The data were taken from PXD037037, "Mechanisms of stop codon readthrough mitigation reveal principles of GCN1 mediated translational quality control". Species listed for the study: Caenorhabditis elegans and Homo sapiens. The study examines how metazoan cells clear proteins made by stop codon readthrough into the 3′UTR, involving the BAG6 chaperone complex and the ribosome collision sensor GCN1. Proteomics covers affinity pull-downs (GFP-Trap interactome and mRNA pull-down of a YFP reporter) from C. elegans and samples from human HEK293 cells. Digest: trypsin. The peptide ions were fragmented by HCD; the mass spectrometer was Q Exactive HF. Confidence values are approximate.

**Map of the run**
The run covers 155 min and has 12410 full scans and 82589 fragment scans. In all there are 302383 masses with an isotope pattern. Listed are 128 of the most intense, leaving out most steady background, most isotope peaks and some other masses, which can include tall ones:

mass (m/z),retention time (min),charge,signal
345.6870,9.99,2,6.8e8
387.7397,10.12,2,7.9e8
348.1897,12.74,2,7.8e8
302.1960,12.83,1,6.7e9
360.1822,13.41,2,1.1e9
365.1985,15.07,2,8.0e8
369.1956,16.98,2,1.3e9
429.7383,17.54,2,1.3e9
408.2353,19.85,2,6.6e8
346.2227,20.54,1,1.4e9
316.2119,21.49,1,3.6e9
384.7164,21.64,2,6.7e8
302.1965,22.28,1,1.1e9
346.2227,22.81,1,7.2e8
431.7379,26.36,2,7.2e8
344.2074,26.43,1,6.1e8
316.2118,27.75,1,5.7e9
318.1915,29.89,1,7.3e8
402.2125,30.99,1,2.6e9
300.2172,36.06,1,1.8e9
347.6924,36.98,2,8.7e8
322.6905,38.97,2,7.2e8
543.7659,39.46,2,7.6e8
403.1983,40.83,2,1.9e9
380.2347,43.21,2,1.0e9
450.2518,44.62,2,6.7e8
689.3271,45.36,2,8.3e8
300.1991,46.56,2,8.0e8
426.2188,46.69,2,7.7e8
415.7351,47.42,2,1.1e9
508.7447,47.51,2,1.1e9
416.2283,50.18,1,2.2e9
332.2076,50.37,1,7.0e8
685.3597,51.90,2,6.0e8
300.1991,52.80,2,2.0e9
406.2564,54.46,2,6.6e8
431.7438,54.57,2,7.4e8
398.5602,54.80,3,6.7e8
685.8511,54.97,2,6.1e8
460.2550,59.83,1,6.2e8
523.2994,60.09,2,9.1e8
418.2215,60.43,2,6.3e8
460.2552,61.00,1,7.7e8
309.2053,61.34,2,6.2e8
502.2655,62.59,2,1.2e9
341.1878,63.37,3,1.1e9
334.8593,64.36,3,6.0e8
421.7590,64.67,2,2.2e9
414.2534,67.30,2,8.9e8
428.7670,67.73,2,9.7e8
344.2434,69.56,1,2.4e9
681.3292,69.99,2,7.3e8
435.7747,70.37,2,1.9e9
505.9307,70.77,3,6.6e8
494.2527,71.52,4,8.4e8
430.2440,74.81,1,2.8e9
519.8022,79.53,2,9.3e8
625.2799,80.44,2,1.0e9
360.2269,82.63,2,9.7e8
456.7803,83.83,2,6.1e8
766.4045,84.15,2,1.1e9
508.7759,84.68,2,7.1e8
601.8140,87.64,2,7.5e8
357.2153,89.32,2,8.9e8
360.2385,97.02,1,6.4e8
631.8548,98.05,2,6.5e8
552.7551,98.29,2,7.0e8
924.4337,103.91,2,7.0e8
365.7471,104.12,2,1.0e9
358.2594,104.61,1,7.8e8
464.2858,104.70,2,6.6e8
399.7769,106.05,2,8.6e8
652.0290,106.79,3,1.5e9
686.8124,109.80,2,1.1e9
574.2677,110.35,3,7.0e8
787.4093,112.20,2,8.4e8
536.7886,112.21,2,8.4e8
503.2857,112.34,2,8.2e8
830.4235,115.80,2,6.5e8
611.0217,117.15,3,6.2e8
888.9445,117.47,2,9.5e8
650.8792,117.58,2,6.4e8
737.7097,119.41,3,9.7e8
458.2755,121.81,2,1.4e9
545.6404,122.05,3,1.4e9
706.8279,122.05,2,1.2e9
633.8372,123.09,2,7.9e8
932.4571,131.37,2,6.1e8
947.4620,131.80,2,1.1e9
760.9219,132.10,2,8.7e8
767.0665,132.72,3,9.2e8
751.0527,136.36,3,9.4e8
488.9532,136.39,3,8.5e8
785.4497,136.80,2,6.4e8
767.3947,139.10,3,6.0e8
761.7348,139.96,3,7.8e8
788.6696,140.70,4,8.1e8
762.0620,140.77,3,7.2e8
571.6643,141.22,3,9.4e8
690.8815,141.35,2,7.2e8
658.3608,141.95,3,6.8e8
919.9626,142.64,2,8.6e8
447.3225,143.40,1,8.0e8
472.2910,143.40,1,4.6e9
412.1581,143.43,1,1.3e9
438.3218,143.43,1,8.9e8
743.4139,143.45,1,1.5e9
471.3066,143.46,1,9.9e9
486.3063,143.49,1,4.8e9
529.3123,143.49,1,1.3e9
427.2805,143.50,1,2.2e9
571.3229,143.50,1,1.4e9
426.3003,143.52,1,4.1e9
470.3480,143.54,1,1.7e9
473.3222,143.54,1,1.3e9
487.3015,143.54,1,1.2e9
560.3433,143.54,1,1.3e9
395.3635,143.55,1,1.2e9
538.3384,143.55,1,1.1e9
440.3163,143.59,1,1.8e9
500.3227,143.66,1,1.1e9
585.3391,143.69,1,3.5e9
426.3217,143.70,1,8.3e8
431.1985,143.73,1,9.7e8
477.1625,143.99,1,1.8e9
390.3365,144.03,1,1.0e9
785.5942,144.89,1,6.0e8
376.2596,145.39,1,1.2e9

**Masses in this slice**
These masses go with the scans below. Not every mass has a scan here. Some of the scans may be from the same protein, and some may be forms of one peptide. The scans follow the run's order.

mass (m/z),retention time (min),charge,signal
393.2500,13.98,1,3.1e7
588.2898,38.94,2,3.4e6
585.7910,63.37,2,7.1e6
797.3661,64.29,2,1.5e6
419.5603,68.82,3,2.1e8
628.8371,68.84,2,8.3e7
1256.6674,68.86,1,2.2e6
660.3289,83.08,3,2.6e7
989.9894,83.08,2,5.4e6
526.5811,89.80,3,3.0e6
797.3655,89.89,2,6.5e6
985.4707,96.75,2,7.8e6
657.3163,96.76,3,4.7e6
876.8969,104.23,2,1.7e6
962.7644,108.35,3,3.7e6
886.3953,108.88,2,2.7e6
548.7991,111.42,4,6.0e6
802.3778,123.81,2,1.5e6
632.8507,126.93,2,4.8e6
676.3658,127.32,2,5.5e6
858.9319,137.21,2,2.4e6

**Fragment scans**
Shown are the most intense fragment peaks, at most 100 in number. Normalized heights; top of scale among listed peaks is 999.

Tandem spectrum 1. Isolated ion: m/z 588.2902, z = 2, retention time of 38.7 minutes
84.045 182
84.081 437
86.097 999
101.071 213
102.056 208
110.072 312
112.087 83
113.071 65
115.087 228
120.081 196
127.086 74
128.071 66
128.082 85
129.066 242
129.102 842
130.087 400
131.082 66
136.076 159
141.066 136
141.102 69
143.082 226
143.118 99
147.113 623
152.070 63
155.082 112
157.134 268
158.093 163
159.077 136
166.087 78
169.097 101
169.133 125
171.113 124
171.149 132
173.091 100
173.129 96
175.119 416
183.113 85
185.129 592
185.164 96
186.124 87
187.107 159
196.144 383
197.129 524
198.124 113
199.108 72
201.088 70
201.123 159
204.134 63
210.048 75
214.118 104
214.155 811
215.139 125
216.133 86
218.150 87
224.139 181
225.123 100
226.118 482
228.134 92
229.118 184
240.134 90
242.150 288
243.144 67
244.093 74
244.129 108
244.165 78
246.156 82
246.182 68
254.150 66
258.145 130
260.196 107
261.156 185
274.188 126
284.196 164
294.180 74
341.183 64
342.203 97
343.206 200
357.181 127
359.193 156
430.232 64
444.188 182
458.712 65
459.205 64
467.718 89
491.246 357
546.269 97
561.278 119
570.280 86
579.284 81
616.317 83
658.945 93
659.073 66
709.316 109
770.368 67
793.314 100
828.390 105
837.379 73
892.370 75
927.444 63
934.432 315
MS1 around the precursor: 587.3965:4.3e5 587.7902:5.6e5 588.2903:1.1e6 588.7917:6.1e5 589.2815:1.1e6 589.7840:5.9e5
Matches:
* QLPQW(+31.99)TENK, good, 90%
Fragment ions:
Imm-E-H2O 84.045
Imm-K-NH3 84.081
Imm-L/I 86.097
a1 101.071
Imm-E 102.056
y1-H2O 129.102
y1-NH3 130.087
y1 147.113
a2 214.155
b2-H2O 224.139
b2-NH3 225.123
b2 242.150
y2-H2O 243.144
y2-NH3 244.129
y2 261.156
PQW(+31.99) internal 444.188
y7-H2O++ 458.712
y7-NH3++ 459.205
y7++ 467.718
y4 491.246
parent-H2O++ 579.284
y5 709.316
y6 837.379
y7 934.432

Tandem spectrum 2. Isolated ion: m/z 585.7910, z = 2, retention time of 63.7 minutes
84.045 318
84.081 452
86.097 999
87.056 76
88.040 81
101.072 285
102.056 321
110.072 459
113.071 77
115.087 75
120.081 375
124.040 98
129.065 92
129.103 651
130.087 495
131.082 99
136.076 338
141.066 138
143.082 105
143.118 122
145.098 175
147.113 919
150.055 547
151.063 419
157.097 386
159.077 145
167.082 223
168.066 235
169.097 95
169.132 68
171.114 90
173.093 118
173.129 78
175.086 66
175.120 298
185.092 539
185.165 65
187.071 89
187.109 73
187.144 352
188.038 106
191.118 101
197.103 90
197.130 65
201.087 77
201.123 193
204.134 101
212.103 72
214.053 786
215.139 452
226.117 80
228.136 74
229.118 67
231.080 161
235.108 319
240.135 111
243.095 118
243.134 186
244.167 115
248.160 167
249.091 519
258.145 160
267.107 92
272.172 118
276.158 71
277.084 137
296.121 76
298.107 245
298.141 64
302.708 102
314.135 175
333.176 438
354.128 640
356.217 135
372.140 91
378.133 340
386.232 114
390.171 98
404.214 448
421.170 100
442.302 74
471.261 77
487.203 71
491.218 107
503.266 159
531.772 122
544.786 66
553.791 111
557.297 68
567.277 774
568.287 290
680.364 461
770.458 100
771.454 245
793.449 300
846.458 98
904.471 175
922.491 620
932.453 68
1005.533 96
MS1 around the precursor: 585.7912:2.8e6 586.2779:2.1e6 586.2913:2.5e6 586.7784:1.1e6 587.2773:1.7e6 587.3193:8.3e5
Matches:
* TM(+15.99)ELIYAGEK, firm, 99%
Fragment ions:
Imm-E-H2O 84.045
Imm-K-NH3 84.081
Imm-L/I 86.097
Imm-E 102.056
y1-H2O 129.103
y1-NH3 130.087
Imm-Y 136.076
y1 147.113
b2-CH4SO 185.092
b2-H2O 231.080
b2 249.091
y2-H2O 258.145
y2 276.158
b3-CH4SO 314.135
y3 333.176
ELI internal 356.217
b3 378.133
M(+15.99)EL internal 390.171
y4 404.214
YAGE internal 421.170
b4 491.218
parent-CH4SO++ 553.791
y5 567.277
y6 680.364
y7 793.449
y8-H2O 904.471
y8 922.491
y9-CH4SO 1005.533

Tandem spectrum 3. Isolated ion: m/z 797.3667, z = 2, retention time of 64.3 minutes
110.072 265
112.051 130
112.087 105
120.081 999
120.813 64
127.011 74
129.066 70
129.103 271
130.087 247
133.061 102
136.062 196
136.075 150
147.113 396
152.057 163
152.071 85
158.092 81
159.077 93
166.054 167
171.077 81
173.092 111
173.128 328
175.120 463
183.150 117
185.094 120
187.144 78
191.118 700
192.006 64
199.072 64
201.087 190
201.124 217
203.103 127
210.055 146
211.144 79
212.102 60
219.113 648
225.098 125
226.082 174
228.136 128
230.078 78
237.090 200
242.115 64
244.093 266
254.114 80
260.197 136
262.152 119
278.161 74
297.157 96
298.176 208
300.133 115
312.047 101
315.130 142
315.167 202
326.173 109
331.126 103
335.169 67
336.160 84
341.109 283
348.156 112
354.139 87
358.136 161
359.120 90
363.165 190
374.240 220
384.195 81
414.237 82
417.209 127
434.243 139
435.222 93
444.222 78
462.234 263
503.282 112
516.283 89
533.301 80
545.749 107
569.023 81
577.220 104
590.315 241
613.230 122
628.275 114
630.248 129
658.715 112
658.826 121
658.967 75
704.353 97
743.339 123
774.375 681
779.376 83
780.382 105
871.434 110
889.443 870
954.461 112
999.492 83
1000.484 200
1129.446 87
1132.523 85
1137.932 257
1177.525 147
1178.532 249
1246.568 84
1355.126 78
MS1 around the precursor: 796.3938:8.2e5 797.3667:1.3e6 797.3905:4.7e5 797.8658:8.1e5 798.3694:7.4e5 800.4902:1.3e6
Matches:
* FAENDQPW(+15.99)SENIK, tentative, 55%
* FAENDQP(+15.99)WSENIK, speculative, 20%
* another sequence or form, speculative, 25%
Too few site-determining ions to place the modification firmly.
Fragment ions (top candidate):
Imm-F 120.081
y1-H2O 129.103
y1-NH3 130.087
y1 147.113
a2 191.118
b2 219.113
y2 260.197
AEN internal 315.130
SEN internal 331.126
END-H2O internal 341.109
b3 348.156
NDQ internal 358.136
END internal 359.120
y3 374.240
y4 503.282
b5 577.220
y5 590.315
PW(+15.99)SEN internal 630.248
PW(+15.99)SENI internal 743.339
y6-H2O 774.375
y7-H2O 871.434
y7 889.443
y8-H2O 999.492
y9 1132.523
y10 1246.568

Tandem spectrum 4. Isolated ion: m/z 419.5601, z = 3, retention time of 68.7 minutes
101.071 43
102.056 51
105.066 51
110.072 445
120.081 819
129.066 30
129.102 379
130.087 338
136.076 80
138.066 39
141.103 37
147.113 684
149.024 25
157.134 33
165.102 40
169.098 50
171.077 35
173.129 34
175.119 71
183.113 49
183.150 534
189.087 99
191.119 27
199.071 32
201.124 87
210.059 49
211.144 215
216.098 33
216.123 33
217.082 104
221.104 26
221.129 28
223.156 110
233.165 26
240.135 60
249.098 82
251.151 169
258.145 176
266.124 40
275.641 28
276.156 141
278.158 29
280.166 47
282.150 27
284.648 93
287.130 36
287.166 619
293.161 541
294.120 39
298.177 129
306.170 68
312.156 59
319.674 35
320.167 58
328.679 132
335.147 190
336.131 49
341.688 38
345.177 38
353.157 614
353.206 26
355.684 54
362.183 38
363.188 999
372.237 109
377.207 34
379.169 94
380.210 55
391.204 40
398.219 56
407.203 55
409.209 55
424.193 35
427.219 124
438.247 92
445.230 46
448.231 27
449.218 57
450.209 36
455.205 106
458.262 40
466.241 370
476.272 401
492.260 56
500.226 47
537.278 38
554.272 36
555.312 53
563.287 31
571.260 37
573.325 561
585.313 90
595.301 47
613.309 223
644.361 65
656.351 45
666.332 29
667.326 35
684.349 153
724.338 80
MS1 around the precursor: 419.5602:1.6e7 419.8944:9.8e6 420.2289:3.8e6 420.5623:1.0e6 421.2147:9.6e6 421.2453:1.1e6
Matches:
* SQHLFAPISEK, firm, 98%
Fragment ions:
Imm-Q 101.071
Imm-E 102.056
Imm-H 110.072
Imm-F 120.081
y1-H2O 129.102
y1-NH3 130.087
AP-CO internal 141.103
y1 147.113
AP internal 169.098
IS-CO internal 173.129
IS-H2O internal 183.113
PI-CO internal 183.150
SE-CO internal 189.087
b2-NH3 199.071
IS internal 201.124
PI internal 211.144
b2 216.098
SE internal 217.082
HL-CO internal 223.156
HL internal 251.151
y2-H2O 258.145
QH internal 266.124
y2 276.156
y5-H2O++ 278.158
PIS-H2O internal 280.166
y5++ 287.166
PIS internal 298.177
b3-H2O 335.147
b3-NH3 336.131
y3-H2O 345.177
b3 353.157
y3 363.188
b7++ 391.204
HLF internal 398.219
PISE internal 427.219
a4 438.247
b4-H2O 448.231
b4-NH3 449.218
y4-H2O 458.262
b4 466.241
y4 476.272
y5-H2O 555.312
y5 573.325
a5 585.313
b5-H2O 595.301
b5 613.309
y6 644.361
a6 656.351
b6-H2O 666.332
b6-NH3 667.326
b6 684.349

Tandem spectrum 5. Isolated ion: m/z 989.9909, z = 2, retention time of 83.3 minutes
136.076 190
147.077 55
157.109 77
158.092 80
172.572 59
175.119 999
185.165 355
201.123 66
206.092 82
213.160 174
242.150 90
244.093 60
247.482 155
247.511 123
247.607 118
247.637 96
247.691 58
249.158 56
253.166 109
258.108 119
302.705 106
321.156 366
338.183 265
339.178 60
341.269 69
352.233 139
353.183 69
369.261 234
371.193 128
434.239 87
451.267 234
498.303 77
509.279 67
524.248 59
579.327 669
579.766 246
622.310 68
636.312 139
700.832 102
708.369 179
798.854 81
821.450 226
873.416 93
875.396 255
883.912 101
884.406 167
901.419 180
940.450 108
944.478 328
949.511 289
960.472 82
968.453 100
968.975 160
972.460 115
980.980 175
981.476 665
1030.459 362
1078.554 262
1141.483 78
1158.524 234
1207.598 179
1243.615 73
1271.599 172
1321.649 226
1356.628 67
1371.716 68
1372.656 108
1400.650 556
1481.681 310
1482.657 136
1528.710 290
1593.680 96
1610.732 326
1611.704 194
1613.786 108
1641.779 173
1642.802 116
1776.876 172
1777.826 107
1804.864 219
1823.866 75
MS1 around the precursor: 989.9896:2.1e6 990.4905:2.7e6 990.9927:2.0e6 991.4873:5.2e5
Matches:
* VLREC(+57.02)NEEQLEQIYR, firm, 99%
Fragment ions:
Imm-Y 136.076
y1-H2O 157.109
y1-NH3 158.092
y1 175.119
a2 185.165
b2 213.160
QL internal 242.150
NE internal 244.093
EQ internal 258.108
y2-NH3 321.156
y2 338.183
a3 341.269
b3-NH3 352.233
EQL-H2O internal 353.183
b3 369.261
EQL internal 371.193
y3-NH3 434.239
y3 451.267
b4 498.303
y4 579.327
b9++ 579.766
b10++ 636.312
b11++ 700.832
y5 708.369
y6 821.450
y13-NH3++ 875.396
y13++ 883.912
y13++ iso1 884.406
b7 901.419
y14++ 940.450
y7 949.511
parent-H2O++ 980.980
parent-NH3++ 981.476
b8 1030.459
y8 1078.554
b9-NH3 1141.483
b9 1158.524
y9 1207.598
a10 1243.615
b10 1271.599
y10 1321.649
a11 1372.656
b11 1400.650
y11 1481.681
b12 1528.710
y12-NH3 1593.680
y12 1610.732
b13 1641.779
b14 1804.864

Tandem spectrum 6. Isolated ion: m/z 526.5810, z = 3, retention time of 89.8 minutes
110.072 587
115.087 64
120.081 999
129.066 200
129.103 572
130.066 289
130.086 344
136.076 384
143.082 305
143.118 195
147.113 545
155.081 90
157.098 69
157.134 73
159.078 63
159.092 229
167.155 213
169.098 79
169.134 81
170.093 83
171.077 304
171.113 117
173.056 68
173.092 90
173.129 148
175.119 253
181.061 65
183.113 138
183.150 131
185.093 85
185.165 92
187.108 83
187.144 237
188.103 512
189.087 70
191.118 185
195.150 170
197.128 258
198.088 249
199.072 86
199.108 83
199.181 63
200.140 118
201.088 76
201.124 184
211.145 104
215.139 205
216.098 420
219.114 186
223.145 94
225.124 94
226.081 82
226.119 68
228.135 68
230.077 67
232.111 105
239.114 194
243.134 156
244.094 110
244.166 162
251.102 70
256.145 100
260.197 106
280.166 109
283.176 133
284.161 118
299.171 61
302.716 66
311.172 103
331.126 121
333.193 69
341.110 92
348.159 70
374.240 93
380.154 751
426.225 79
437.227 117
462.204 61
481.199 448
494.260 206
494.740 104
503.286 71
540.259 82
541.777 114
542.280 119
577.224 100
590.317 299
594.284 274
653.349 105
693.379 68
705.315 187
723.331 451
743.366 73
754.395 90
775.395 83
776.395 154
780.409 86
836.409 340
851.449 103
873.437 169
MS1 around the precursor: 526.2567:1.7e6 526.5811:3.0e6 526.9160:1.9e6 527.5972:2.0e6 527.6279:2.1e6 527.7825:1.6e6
Matches:
* FAENDQPWSENIK, firm, 99%
Fragment ions:
Imm-F 120.081
y1-H2O 129.103
y1-NH3 130.086
y1 147.113
Imm-W 159.092
a2 191.118
b2 219.114
y2 260.197
SEN internal 331.126
b3 348.159
y3 374.240
y7++ 437.227
b4 462.204
y4 503.286
b5 577.224
y5 590.317
y6 776.395
y7 873.437

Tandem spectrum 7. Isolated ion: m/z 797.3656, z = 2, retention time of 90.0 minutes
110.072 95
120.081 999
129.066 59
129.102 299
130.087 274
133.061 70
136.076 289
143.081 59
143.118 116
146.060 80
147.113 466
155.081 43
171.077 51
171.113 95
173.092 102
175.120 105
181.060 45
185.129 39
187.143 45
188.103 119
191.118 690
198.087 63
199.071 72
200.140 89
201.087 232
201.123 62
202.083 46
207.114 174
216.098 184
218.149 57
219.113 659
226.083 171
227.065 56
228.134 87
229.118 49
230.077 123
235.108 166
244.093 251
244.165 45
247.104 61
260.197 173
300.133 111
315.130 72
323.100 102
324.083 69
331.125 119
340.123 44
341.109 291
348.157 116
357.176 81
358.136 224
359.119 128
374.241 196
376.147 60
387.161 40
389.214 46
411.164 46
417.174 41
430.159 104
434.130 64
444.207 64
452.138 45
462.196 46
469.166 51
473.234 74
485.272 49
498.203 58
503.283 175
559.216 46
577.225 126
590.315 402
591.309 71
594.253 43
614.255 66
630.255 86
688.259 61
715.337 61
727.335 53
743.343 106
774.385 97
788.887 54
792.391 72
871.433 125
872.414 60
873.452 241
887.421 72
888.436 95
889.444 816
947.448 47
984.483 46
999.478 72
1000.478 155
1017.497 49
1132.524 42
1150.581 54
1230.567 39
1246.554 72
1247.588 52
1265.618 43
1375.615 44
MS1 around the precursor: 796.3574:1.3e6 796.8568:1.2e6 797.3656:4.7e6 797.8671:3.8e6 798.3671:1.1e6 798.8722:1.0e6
Against scan 6, the neutral mass is about 16.00 Da heavier. Recurring here: that scan's b3, b4, b5, y1, y2, y3, y4 and y5. Shifted by that mass: that scan's y6 to 792.391, y7 to 889.444.
Matches:
* FAENDQPW(+15.99)SENIK, fair, 75%
* another sequence or form, speculative, 25%
Fragment ions:
Imm-F 120.081
y1-H2O 129.102
y1-NH3 130.087
y1 147.113
AE-CO internal 173.092
a2 191.118
NI-CO internal 200.140
AE internal 201.087
ND-CO internal 202.083
EN-CO internal 216.098
b2 219.113
EN-H2O internal 226.083
NI internal 228.134
ND internal 230.077
EN internal 244.093
y2 260.197
PW(+15.99) internal 300.133
AEN internal 315.130
SEN internal 331.125
END-H2O internal 341.109
b3 348.157
ENI internal 357.176
NDQ internal 358.136
END internal 359.119
y3 374.241
AEND internal 430.159
SENI internal 444.207
b4 462.196
y4-H2O 485.272
y4 503.283
b5-H2O 559.216
b5 577.225
y5 590.315
PW(+15.99)SEN internal 630.255
b6-NH3 688.259
y6-H2O 774.385
y6 792.391
y7-H2O 871.433
y7-NH3 872.414
y7 889.444
y8-NH3 1000.478
y8 1017.497
y9 1132.524
y11 1375.615

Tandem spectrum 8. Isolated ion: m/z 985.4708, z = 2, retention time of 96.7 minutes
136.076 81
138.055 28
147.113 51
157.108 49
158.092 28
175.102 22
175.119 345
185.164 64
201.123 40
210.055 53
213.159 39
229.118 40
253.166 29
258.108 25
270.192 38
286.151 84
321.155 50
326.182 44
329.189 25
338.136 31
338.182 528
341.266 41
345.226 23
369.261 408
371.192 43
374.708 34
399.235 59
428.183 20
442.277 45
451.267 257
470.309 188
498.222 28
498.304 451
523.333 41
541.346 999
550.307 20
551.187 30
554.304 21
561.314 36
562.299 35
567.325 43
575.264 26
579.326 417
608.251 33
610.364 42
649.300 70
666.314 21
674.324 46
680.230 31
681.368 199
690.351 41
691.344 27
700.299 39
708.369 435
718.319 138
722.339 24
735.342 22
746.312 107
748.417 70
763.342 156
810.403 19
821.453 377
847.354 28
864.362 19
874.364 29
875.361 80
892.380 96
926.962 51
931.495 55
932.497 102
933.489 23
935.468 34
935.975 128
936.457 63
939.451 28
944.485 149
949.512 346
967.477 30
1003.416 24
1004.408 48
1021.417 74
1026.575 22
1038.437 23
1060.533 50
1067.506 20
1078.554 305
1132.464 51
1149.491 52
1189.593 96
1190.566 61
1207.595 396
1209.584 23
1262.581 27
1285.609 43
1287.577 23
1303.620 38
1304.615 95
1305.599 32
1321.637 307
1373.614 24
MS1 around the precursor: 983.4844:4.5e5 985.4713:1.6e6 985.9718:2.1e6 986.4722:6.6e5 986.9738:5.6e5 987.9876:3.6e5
Compared with scan 5, this peptide measures about 9.04 Da lighter. Recurring here: that scan's y3, y4, y5, y6, y7, y8, y9 and y10. Shifted by that mass: that scan's b7 to 892.380, b8 to 1021.417, b9 to 1149.491, b10 to 1262.581.
Matches:
* VLREC(+47.98)NEEQLEQIYR, good, 90%
Fragment ions:
Imm-Y 136.076
y1-H2O 157.108
y1-NH3 158.092
y1 175.119
a2 185.164
b2 213.159
EQ internal 258.108
LR internal 270.192
RE internal 286.151
y2-NH3 321.155
y2 338.182
a3 341.266
b3 369.261
EQL internal 371.192
LRE internal 399.235
y3 451.267
a4 470.309
b4 498.304
REC(+47.98)N internal 551.187
y4-H2O 561.314
y4-NH3 562.299
y4 579.326
b5 649.300
y5-H2O 690.351
y5-NH3 691.344
y5 708.369
a6 735.342
b6-NH3 746.312
b6 763.342
y6 821.453
b7-NH3 875.361
b7 892.380
y7-H2O 931.495
y7 949.512
b8-H2O 1003.416
b8-NH3 1004.408
b8 1021.417
y8-H2O 1060.533
y8 1078.554
b9-NH3 1132.464
b9 1149.491
y9-H2O 1189.593
y9-NH3 1190.566
y9 1207.595
b10 1262.581
y10-H2O 1303.620
y10-NH3 1304.615
y10 1321.637

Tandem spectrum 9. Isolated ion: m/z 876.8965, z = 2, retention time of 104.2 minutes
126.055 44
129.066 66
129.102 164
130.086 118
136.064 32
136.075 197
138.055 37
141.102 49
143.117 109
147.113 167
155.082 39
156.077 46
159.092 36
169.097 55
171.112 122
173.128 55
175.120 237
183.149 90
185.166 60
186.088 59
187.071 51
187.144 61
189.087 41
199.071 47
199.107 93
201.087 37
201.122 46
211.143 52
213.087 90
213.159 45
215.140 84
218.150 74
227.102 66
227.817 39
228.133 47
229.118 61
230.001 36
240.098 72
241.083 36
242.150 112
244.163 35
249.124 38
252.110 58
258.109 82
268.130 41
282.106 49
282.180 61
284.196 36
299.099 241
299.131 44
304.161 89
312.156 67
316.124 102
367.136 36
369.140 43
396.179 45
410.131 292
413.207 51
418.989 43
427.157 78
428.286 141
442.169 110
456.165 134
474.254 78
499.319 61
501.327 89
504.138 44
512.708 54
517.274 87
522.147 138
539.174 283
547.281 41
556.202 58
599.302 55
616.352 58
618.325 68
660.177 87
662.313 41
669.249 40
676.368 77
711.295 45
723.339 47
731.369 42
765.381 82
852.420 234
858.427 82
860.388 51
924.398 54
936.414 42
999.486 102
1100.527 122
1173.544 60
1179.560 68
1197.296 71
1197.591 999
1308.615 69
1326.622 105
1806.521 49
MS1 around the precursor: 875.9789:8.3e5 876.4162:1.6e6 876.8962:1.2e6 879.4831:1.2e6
Matches:
* SD(-18.01)NQEPTFSFTNVER, tentative, 60%
* S(-18.01)DNQEPTFSFTNVER, speculative, 25%
Too few site-determining ions to place the modification firmly.
Fragment ions (top candidate):
y1 175.120
b3 299.099
y2 304.161
b4-NH3 410.131
b4 427.157
y4 517.274
b5-NH3 539.174
b5 556.202
y10++ 599.302
y5 618.325
y6 765.381
y7 852.420
y8 999.486
y9 1100.527
y10-H2O 1179.560
y10 1197.591
y11-H2O 1308.615
y11 1326.622

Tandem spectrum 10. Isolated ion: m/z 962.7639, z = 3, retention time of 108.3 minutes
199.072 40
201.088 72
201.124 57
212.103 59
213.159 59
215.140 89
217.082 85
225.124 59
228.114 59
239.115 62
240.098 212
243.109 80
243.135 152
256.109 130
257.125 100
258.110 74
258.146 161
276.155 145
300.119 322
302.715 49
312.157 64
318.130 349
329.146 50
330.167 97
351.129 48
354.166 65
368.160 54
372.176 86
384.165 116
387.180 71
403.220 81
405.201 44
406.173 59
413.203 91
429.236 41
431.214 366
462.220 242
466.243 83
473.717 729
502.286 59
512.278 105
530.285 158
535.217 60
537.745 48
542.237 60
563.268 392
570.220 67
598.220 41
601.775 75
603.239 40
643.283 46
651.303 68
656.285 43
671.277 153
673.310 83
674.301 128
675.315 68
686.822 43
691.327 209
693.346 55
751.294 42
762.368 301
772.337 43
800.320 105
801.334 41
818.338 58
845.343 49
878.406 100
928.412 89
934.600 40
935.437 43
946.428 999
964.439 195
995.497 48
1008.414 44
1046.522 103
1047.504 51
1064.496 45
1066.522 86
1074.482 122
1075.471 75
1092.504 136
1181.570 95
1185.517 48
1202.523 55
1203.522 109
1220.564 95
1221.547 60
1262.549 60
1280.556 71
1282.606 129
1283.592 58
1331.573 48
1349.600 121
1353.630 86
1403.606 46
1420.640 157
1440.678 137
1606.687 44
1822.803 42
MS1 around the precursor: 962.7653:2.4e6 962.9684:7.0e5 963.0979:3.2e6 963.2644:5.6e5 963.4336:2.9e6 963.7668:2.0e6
Matches:
* TSELVYNQESEWAEQQW(+15.99)AQTGEEK, good, 90%
Fragment ions:
SE-H2O internal 199.072
AE internal 201.088
LV internal 213.159
EL-CO internal 215.140
SE internal 217.082
EL-H2O internal 225.124
QE-H2O internal 240.098
NQ internal 243.109
EL internal 243.135
QQ internal 257.125
QE internal 258.110
y2-H2O 258.146
y2 276.155
b3-H2O 300.119
SEL-H2O internal 312.157
b3 318.130
AEQ internal 329.146
SEL internal 330.167
y3-H2O 387.180
a4 403.220
y3 405.201
YNQ internal 406.173
b4-H2O 413.203
SELV internal 429.236
b4 431.214
y4 462.220
y8-H2O++ 473.717
a5 502.286
b5-H2O 512.278
b5 530.285
YNQE internal 535.217
y9-H2O++ 537.745
y5 563.268
y10-H2O++ 601.775
y6-H2O 673.310
y6-NH3 674.301
y11++ 675.315
y6 691.327
b6 693.346
y7 762.368
b8 935.437
y8-H2O 946.428
y8 964.439
b9 1064.496
y9-H2O 1074.482
y9-NH3 1075.471
y9 1092.504
y10-H2O 1202.523
y10-NH3 1203.522
y10 1220.564
b11-H2O 1262.549
b11 1280.556
y11-H2O 1331.573
y11 1349.600
y12-NH3 1403.606
y12 1420.640
y13 1606.687
y15 1822.803

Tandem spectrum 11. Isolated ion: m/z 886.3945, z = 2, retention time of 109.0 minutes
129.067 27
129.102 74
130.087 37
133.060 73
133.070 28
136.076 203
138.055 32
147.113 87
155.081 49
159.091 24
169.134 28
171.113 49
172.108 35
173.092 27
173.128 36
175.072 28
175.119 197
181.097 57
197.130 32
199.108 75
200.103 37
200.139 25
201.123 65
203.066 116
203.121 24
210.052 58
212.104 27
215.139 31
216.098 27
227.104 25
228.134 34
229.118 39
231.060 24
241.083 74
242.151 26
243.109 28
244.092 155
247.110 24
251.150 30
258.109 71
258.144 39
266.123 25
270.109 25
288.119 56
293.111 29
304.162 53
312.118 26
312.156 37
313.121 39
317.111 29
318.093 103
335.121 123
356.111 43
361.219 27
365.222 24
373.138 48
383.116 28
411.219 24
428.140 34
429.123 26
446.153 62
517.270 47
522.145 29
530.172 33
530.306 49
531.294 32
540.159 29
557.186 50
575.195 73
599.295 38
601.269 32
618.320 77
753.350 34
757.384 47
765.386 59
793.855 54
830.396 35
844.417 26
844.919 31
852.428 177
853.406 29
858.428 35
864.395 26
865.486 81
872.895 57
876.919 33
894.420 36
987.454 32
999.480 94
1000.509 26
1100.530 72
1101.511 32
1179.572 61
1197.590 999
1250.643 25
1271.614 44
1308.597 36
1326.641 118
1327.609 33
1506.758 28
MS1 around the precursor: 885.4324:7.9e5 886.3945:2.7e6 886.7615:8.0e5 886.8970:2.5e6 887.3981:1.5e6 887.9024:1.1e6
Matches:
* SDN(+0.98)QEPTFSFTNVER, good, 90%
* SDNQ(+0.98)EPTFSFTNVER, speculative, 10%
Too few site-determining ions to place the modification firmly.
Fragment ions (top candidate):
PT-CO internal 171.113
a2 175.072
y1 175.119
PT-H2O internal 181.097
PT internal 199.108
VE-CO internal 201.123
b2 203.066
TN internal 216.098
EP internal 227.104
VE internal 229.118
DN(+0.98) internal 231.060
N(+0.98)Q internal 244.092
QE internal 258.109
y2 304.162
b3 318.093
N(+0.98)QE internal 373.138
b4-H2O 428.140
b4-NH3 429.123
b4 446.153
y4 517.270
b5-H2O 557.186
b5 575.195
y10++ 599.295
y5 618.320
y6 765.386
y7 852.428
y8 999.480
y9 1100.530
y10-H2O 1179.572
y10 1197.590
y11-H2O 1308.597
y11 1326.641

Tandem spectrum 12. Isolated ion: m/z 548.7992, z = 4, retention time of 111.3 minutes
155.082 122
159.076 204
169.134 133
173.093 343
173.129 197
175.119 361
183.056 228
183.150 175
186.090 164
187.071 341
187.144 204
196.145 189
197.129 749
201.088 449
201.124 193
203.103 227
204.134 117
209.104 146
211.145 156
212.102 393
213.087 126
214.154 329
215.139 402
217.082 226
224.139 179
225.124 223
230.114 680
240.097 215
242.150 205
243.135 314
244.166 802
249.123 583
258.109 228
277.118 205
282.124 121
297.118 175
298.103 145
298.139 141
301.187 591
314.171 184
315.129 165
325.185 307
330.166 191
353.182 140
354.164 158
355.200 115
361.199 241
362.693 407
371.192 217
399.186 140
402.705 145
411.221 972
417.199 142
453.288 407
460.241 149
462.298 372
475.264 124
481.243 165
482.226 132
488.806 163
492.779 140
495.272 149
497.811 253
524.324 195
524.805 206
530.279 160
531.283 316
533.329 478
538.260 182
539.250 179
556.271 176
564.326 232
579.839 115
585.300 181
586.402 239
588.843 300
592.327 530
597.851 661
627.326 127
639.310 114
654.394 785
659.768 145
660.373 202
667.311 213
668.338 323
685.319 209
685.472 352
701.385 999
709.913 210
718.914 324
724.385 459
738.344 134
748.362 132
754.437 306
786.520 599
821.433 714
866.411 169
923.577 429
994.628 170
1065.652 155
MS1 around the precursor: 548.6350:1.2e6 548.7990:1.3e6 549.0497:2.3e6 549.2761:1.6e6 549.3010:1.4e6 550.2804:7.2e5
Matches:
* QIEQGEAELEAAHTVARIVK, firm, 99%
Fragment ions:
a2 214.154
b2-H2O 224.139
b2-NH3 225.124
GEA-H2O internal 240.097
b2 242.150
GEA internal 258.109
EQG-H2O internal 297.118
AEL internal 314.171
EQG internal 315.129
b3-H2O 353.182
b3-NH3 354.164
b3 371.192
y8-H2O++ 453.288
y8++ 462.298
b4-H2O 481.243
b4-NH3 482.226
y9-H2O++ 488.806
y9++ 497.811
y10-H2O++ 524.324
y10++ 533.329
b5-H2O 538.260
b5-NH3 539.250
b5 556.271
y5 586.402
y11-H2O++ 588.843
y11++ 597.851
y12++ 654.394
b6 685.319
y6 685.472
y13-H2O++ 709.913
y13++ 718.914
b7-H2O 738.344
y14++ 754.437
y7 786.520
y8 923.577
y10 1065.652

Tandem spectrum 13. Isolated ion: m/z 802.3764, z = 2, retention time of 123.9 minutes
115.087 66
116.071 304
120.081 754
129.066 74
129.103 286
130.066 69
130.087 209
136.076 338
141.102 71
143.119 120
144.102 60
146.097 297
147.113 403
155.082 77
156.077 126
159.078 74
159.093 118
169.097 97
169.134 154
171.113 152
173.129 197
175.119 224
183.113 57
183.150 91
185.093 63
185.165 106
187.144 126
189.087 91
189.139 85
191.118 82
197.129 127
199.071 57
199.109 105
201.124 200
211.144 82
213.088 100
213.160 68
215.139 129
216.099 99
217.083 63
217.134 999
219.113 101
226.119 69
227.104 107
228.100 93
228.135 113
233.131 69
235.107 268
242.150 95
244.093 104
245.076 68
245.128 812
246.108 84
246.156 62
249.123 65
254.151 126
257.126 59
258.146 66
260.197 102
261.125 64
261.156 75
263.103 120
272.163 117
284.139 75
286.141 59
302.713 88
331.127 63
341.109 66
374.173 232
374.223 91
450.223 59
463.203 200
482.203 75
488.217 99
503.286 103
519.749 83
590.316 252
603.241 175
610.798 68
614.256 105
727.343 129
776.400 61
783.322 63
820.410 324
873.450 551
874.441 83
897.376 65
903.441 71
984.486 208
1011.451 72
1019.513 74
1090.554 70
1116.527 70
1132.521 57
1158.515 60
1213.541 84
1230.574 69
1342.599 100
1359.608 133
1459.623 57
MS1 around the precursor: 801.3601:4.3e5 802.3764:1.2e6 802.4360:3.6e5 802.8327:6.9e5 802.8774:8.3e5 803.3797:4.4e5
Compared with scan 6, this peptide measures about 26.02 Da heavier. Recurring here: that scan's y1, y2, y4, y5, y6 and y7. Shifted by that mass: that scan's b2 to 245.128, b3 to 374.173, b4 to 488.217, b5 to 603.241.
Matches:
* (+26.02)-FAENDQPWSENIK, good, 85%
* another sequence or form, speculative, 15%
Fragment ions:
Imm-F 120.081
y1-H2O 129.103
y1-NH3 130.087
a1 146.097
y1 147.113
Imm-W 159.093
SE-CO internal 189.087
SE-H2O internal 199.071
EN-CO internal 216.099
SE internal 217.083
a2 217.134
QP internal 226.119
NI internal 228.135
EN internal 244.093
b2 245.128
y2 260.197
PW internal 284.139
SEN internal 331.127
b3 374.173
b4 488.217
y4 503.286
y5 590.316
b5 603.241
PWSEN internal 614.256
PWSENI internal 727.343
y6 776.400
y7 873.450
y8-NH3 984.486
y9 1116.527
y10-NH3 1213.541
y10 1230.574
y11-NH3 1342.599
y11 1359.608

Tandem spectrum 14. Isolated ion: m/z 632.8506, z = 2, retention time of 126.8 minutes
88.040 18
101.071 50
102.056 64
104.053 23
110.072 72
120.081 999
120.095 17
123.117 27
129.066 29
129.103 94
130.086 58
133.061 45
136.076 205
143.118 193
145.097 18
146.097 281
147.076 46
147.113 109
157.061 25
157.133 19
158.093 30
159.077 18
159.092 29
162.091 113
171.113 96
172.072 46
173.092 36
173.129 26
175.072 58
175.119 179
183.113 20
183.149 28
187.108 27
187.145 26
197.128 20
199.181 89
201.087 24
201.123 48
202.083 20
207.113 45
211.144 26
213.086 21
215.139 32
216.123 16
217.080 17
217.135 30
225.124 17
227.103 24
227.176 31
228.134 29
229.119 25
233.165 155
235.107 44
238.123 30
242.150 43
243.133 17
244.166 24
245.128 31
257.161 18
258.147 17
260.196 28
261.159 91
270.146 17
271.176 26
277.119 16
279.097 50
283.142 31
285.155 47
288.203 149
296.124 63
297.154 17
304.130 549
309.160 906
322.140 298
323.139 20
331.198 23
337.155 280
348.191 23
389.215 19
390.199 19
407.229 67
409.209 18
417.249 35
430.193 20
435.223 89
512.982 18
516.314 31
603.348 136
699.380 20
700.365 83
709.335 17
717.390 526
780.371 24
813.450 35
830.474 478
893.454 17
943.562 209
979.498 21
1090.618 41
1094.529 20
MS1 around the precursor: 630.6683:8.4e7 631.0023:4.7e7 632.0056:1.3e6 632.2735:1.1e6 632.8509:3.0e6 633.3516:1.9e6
Matches:
* SSFLINSVELR, firm, 99%
Fragment ions:
Imm-E 102.056
Imm-F 120.081
a2 147.076
b2-H2O 157.061
y1-NH3 158.093
b2 175.072
y1 175.119
SV internal 187.108
LI-CO internal 199.181
VE-CO internal 201.123
NS internal 202.083
SF-CO internal 207.113
EL-CO internal 215.139
EL-H2O internal 225.124
LI internal 227.176
IN internal 228.134
VE internal 229.119
FL-CO internal 233.165
SF internal 235.107
EL internal 243.133
FL internal 261.159
y2-NH3 271.176
y2 288.203
b3-H2O 304.130
b3 322.140
SFL internal 348.191
y7-NH3++ 407.229
y3 417.249
NSVE internal 430.193
b4 435.223
y4 516.314
y5 603.348
y6-H2O 699.380
y6-NH3 700.365
y6 717.390
y7-NH3 813.450
y7 830.474
y8 943.562
y9 1090.618

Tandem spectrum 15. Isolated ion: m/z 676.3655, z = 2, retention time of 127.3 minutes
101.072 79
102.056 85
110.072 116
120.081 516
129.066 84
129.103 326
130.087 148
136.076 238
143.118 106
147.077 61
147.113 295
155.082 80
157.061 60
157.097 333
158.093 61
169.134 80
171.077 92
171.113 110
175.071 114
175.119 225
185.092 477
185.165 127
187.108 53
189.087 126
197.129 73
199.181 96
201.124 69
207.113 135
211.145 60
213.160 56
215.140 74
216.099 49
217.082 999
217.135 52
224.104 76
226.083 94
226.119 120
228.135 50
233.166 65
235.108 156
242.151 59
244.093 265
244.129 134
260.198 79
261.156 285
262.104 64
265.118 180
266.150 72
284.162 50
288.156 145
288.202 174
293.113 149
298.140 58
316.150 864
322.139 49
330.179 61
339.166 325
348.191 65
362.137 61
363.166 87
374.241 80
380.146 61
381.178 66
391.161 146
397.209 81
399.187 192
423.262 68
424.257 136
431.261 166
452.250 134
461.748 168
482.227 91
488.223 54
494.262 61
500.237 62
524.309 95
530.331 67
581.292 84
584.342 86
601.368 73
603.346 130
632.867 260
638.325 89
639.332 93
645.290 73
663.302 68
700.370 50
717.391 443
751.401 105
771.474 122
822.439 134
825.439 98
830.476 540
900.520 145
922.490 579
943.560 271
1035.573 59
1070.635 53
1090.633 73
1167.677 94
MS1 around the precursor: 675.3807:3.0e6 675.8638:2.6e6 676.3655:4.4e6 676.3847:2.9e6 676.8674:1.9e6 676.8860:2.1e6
Compared with scan 14, the neutral mass is about 87.03 Da heavier. Recurring here: scan 14's b2, y1, y2, y5, y6, y7, y8 and y9.
Matches:
* SSSFLINSVELR, firm, 99%
Fragment ions:
Imm-E 102.056
Imm-F 120.081
a2 147.077
b2-H2O 157.061
y1-NH3 158.093
b2 175.071
y1 175.119
b3-H2O 244.093
b3 262.104
y2 288.202
SVE-H2O internal 298.140
SVE internal 316.150
SSF internal 322.139
SFL-H2O internal 330.179
SFL internal 348.191
FLI internal 374.241
b4-H2O 391.161
y5 603.346
y6-NH3 700.370
y6 717.391
y7 830.476
y8 943.560
y9 1090.633

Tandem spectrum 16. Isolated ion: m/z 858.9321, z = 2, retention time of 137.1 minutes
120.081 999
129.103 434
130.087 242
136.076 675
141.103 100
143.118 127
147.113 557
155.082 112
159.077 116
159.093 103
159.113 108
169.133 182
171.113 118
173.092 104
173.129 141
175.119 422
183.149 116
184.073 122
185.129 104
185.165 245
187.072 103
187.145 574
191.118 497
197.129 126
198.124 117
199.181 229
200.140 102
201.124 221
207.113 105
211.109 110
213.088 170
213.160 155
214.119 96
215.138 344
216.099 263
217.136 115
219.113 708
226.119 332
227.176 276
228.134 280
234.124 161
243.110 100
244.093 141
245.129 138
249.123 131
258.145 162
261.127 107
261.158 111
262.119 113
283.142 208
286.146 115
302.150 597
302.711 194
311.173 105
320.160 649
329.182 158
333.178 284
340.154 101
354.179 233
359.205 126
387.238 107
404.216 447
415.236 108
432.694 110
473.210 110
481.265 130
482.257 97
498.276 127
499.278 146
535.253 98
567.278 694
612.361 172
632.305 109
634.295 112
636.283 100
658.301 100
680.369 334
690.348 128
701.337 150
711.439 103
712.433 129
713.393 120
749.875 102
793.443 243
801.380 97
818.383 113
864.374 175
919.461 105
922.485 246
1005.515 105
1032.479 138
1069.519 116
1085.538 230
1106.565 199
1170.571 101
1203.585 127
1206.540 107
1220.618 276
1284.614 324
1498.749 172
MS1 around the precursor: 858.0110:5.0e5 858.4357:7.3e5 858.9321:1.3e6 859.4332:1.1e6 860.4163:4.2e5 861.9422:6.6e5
Against scan 2, this peptide measures about 546.28 Da heavier. Shared peaks include that scan's y1, y3, y4, y5, y6, y7 and y8.
Matches:
* AFTLNTM(+15.99)ELIYAGEK, firm, 99%
Fragment ions:
Imm-F 120.081
y1-H2O 129.103
y1-NH3 130.087
Imm-Y 136.076
y1 147.113
GE-CO internal 159.077
GE internal 187.072
TL-CO internal 187.145
a2 191.118
TL-H2O internal 197.129
LI-CO internal 199.181
LN-CO internal 200.140
TL internal 215.138
NT internal 216.099
b2 219.113
LI internal 227.176
LN internal 228.134
FT internal 249.123
y2-H2O 258.145
b3-H2O 302.150
TLN-H2O internal 311.173
b3 320.160
TLN internal 329.182
y3 333.178
y4 404.216
b4-H2O 415.236
y5 567.278
y11-NH3++ 634.295
y6 680.369
y12-H2O++ 690.348
y13++ 749.875
y7 793.443
y8 922.485
y9 1069.519
y10-CH4SO 1106.565
y10 1170.571
y11-CH4SO 1220.618
y11 1284.614
y13 1498.749

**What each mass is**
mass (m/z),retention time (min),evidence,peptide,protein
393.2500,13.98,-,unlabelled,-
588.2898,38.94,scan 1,QLPQW(+31.99)TENK,vit-6
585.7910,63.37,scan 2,TM(+15.99)ELIYAGEK,vit-6
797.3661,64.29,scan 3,FAENDQPW(+15.99)SENIK (uncertain),"vit-6, if the peptide is right"
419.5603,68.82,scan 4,SQHLFAPISEK,vit-6
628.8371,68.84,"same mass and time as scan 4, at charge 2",SQHLFAPISEK,vit-6
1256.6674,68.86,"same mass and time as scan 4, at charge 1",SQHLFAPISEK,vit-6
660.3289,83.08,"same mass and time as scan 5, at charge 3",VLREC(+57.02)NEEQLEQIYR,vit-6
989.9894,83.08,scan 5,VLREC(+57.02)NEEQLEQIYR,vit-6
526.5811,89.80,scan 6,FAENDQPWSENIK,vit-6
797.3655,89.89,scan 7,FAENDQPW(+15.99)SENIK (uncertain),"vit-6, if the peptide is right"
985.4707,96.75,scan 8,VLREC(+47.98)NEEQLEQIYR,vit-6
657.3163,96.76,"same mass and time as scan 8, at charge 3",VLREC(+47.98)NEEQLEQIYR,vit-6
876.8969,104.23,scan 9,SD(-18.01)NQEPTFSFTNVER (site uncertain),vit-6
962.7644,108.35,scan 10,TSELVYNQESEWAEQQW(+15.99)AQTGEEK,vit-6
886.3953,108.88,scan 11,SDN(+0.98)QEPTFSFTNVER (site uncertain),vit-6
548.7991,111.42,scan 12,QIEQGEAELEAAHTVARIVK,vit-6
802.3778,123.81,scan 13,(+26.02)-FAENDQPWSENIK,vit-6
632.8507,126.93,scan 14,SSFLINSVELR,vit-6
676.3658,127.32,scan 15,SSSFLINSVELR,vit-6
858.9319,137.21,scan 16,AFTLNTM(+15.99)ELIYAGEK,vit-6

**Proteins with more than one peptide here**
- Scans 1, 2, 4, 5, 6, 8, 9, 10, 11, 12, 13, 14, 15 and 16: 11 peptides of Vitellogenin-6 (vit-6, P18948). These scans cover residues 137-149, 172-186, 257-279, 285-299, 311-334, 338-346 and 360-394 of its 1651 residues. Scans 3 and 7 may belong here too.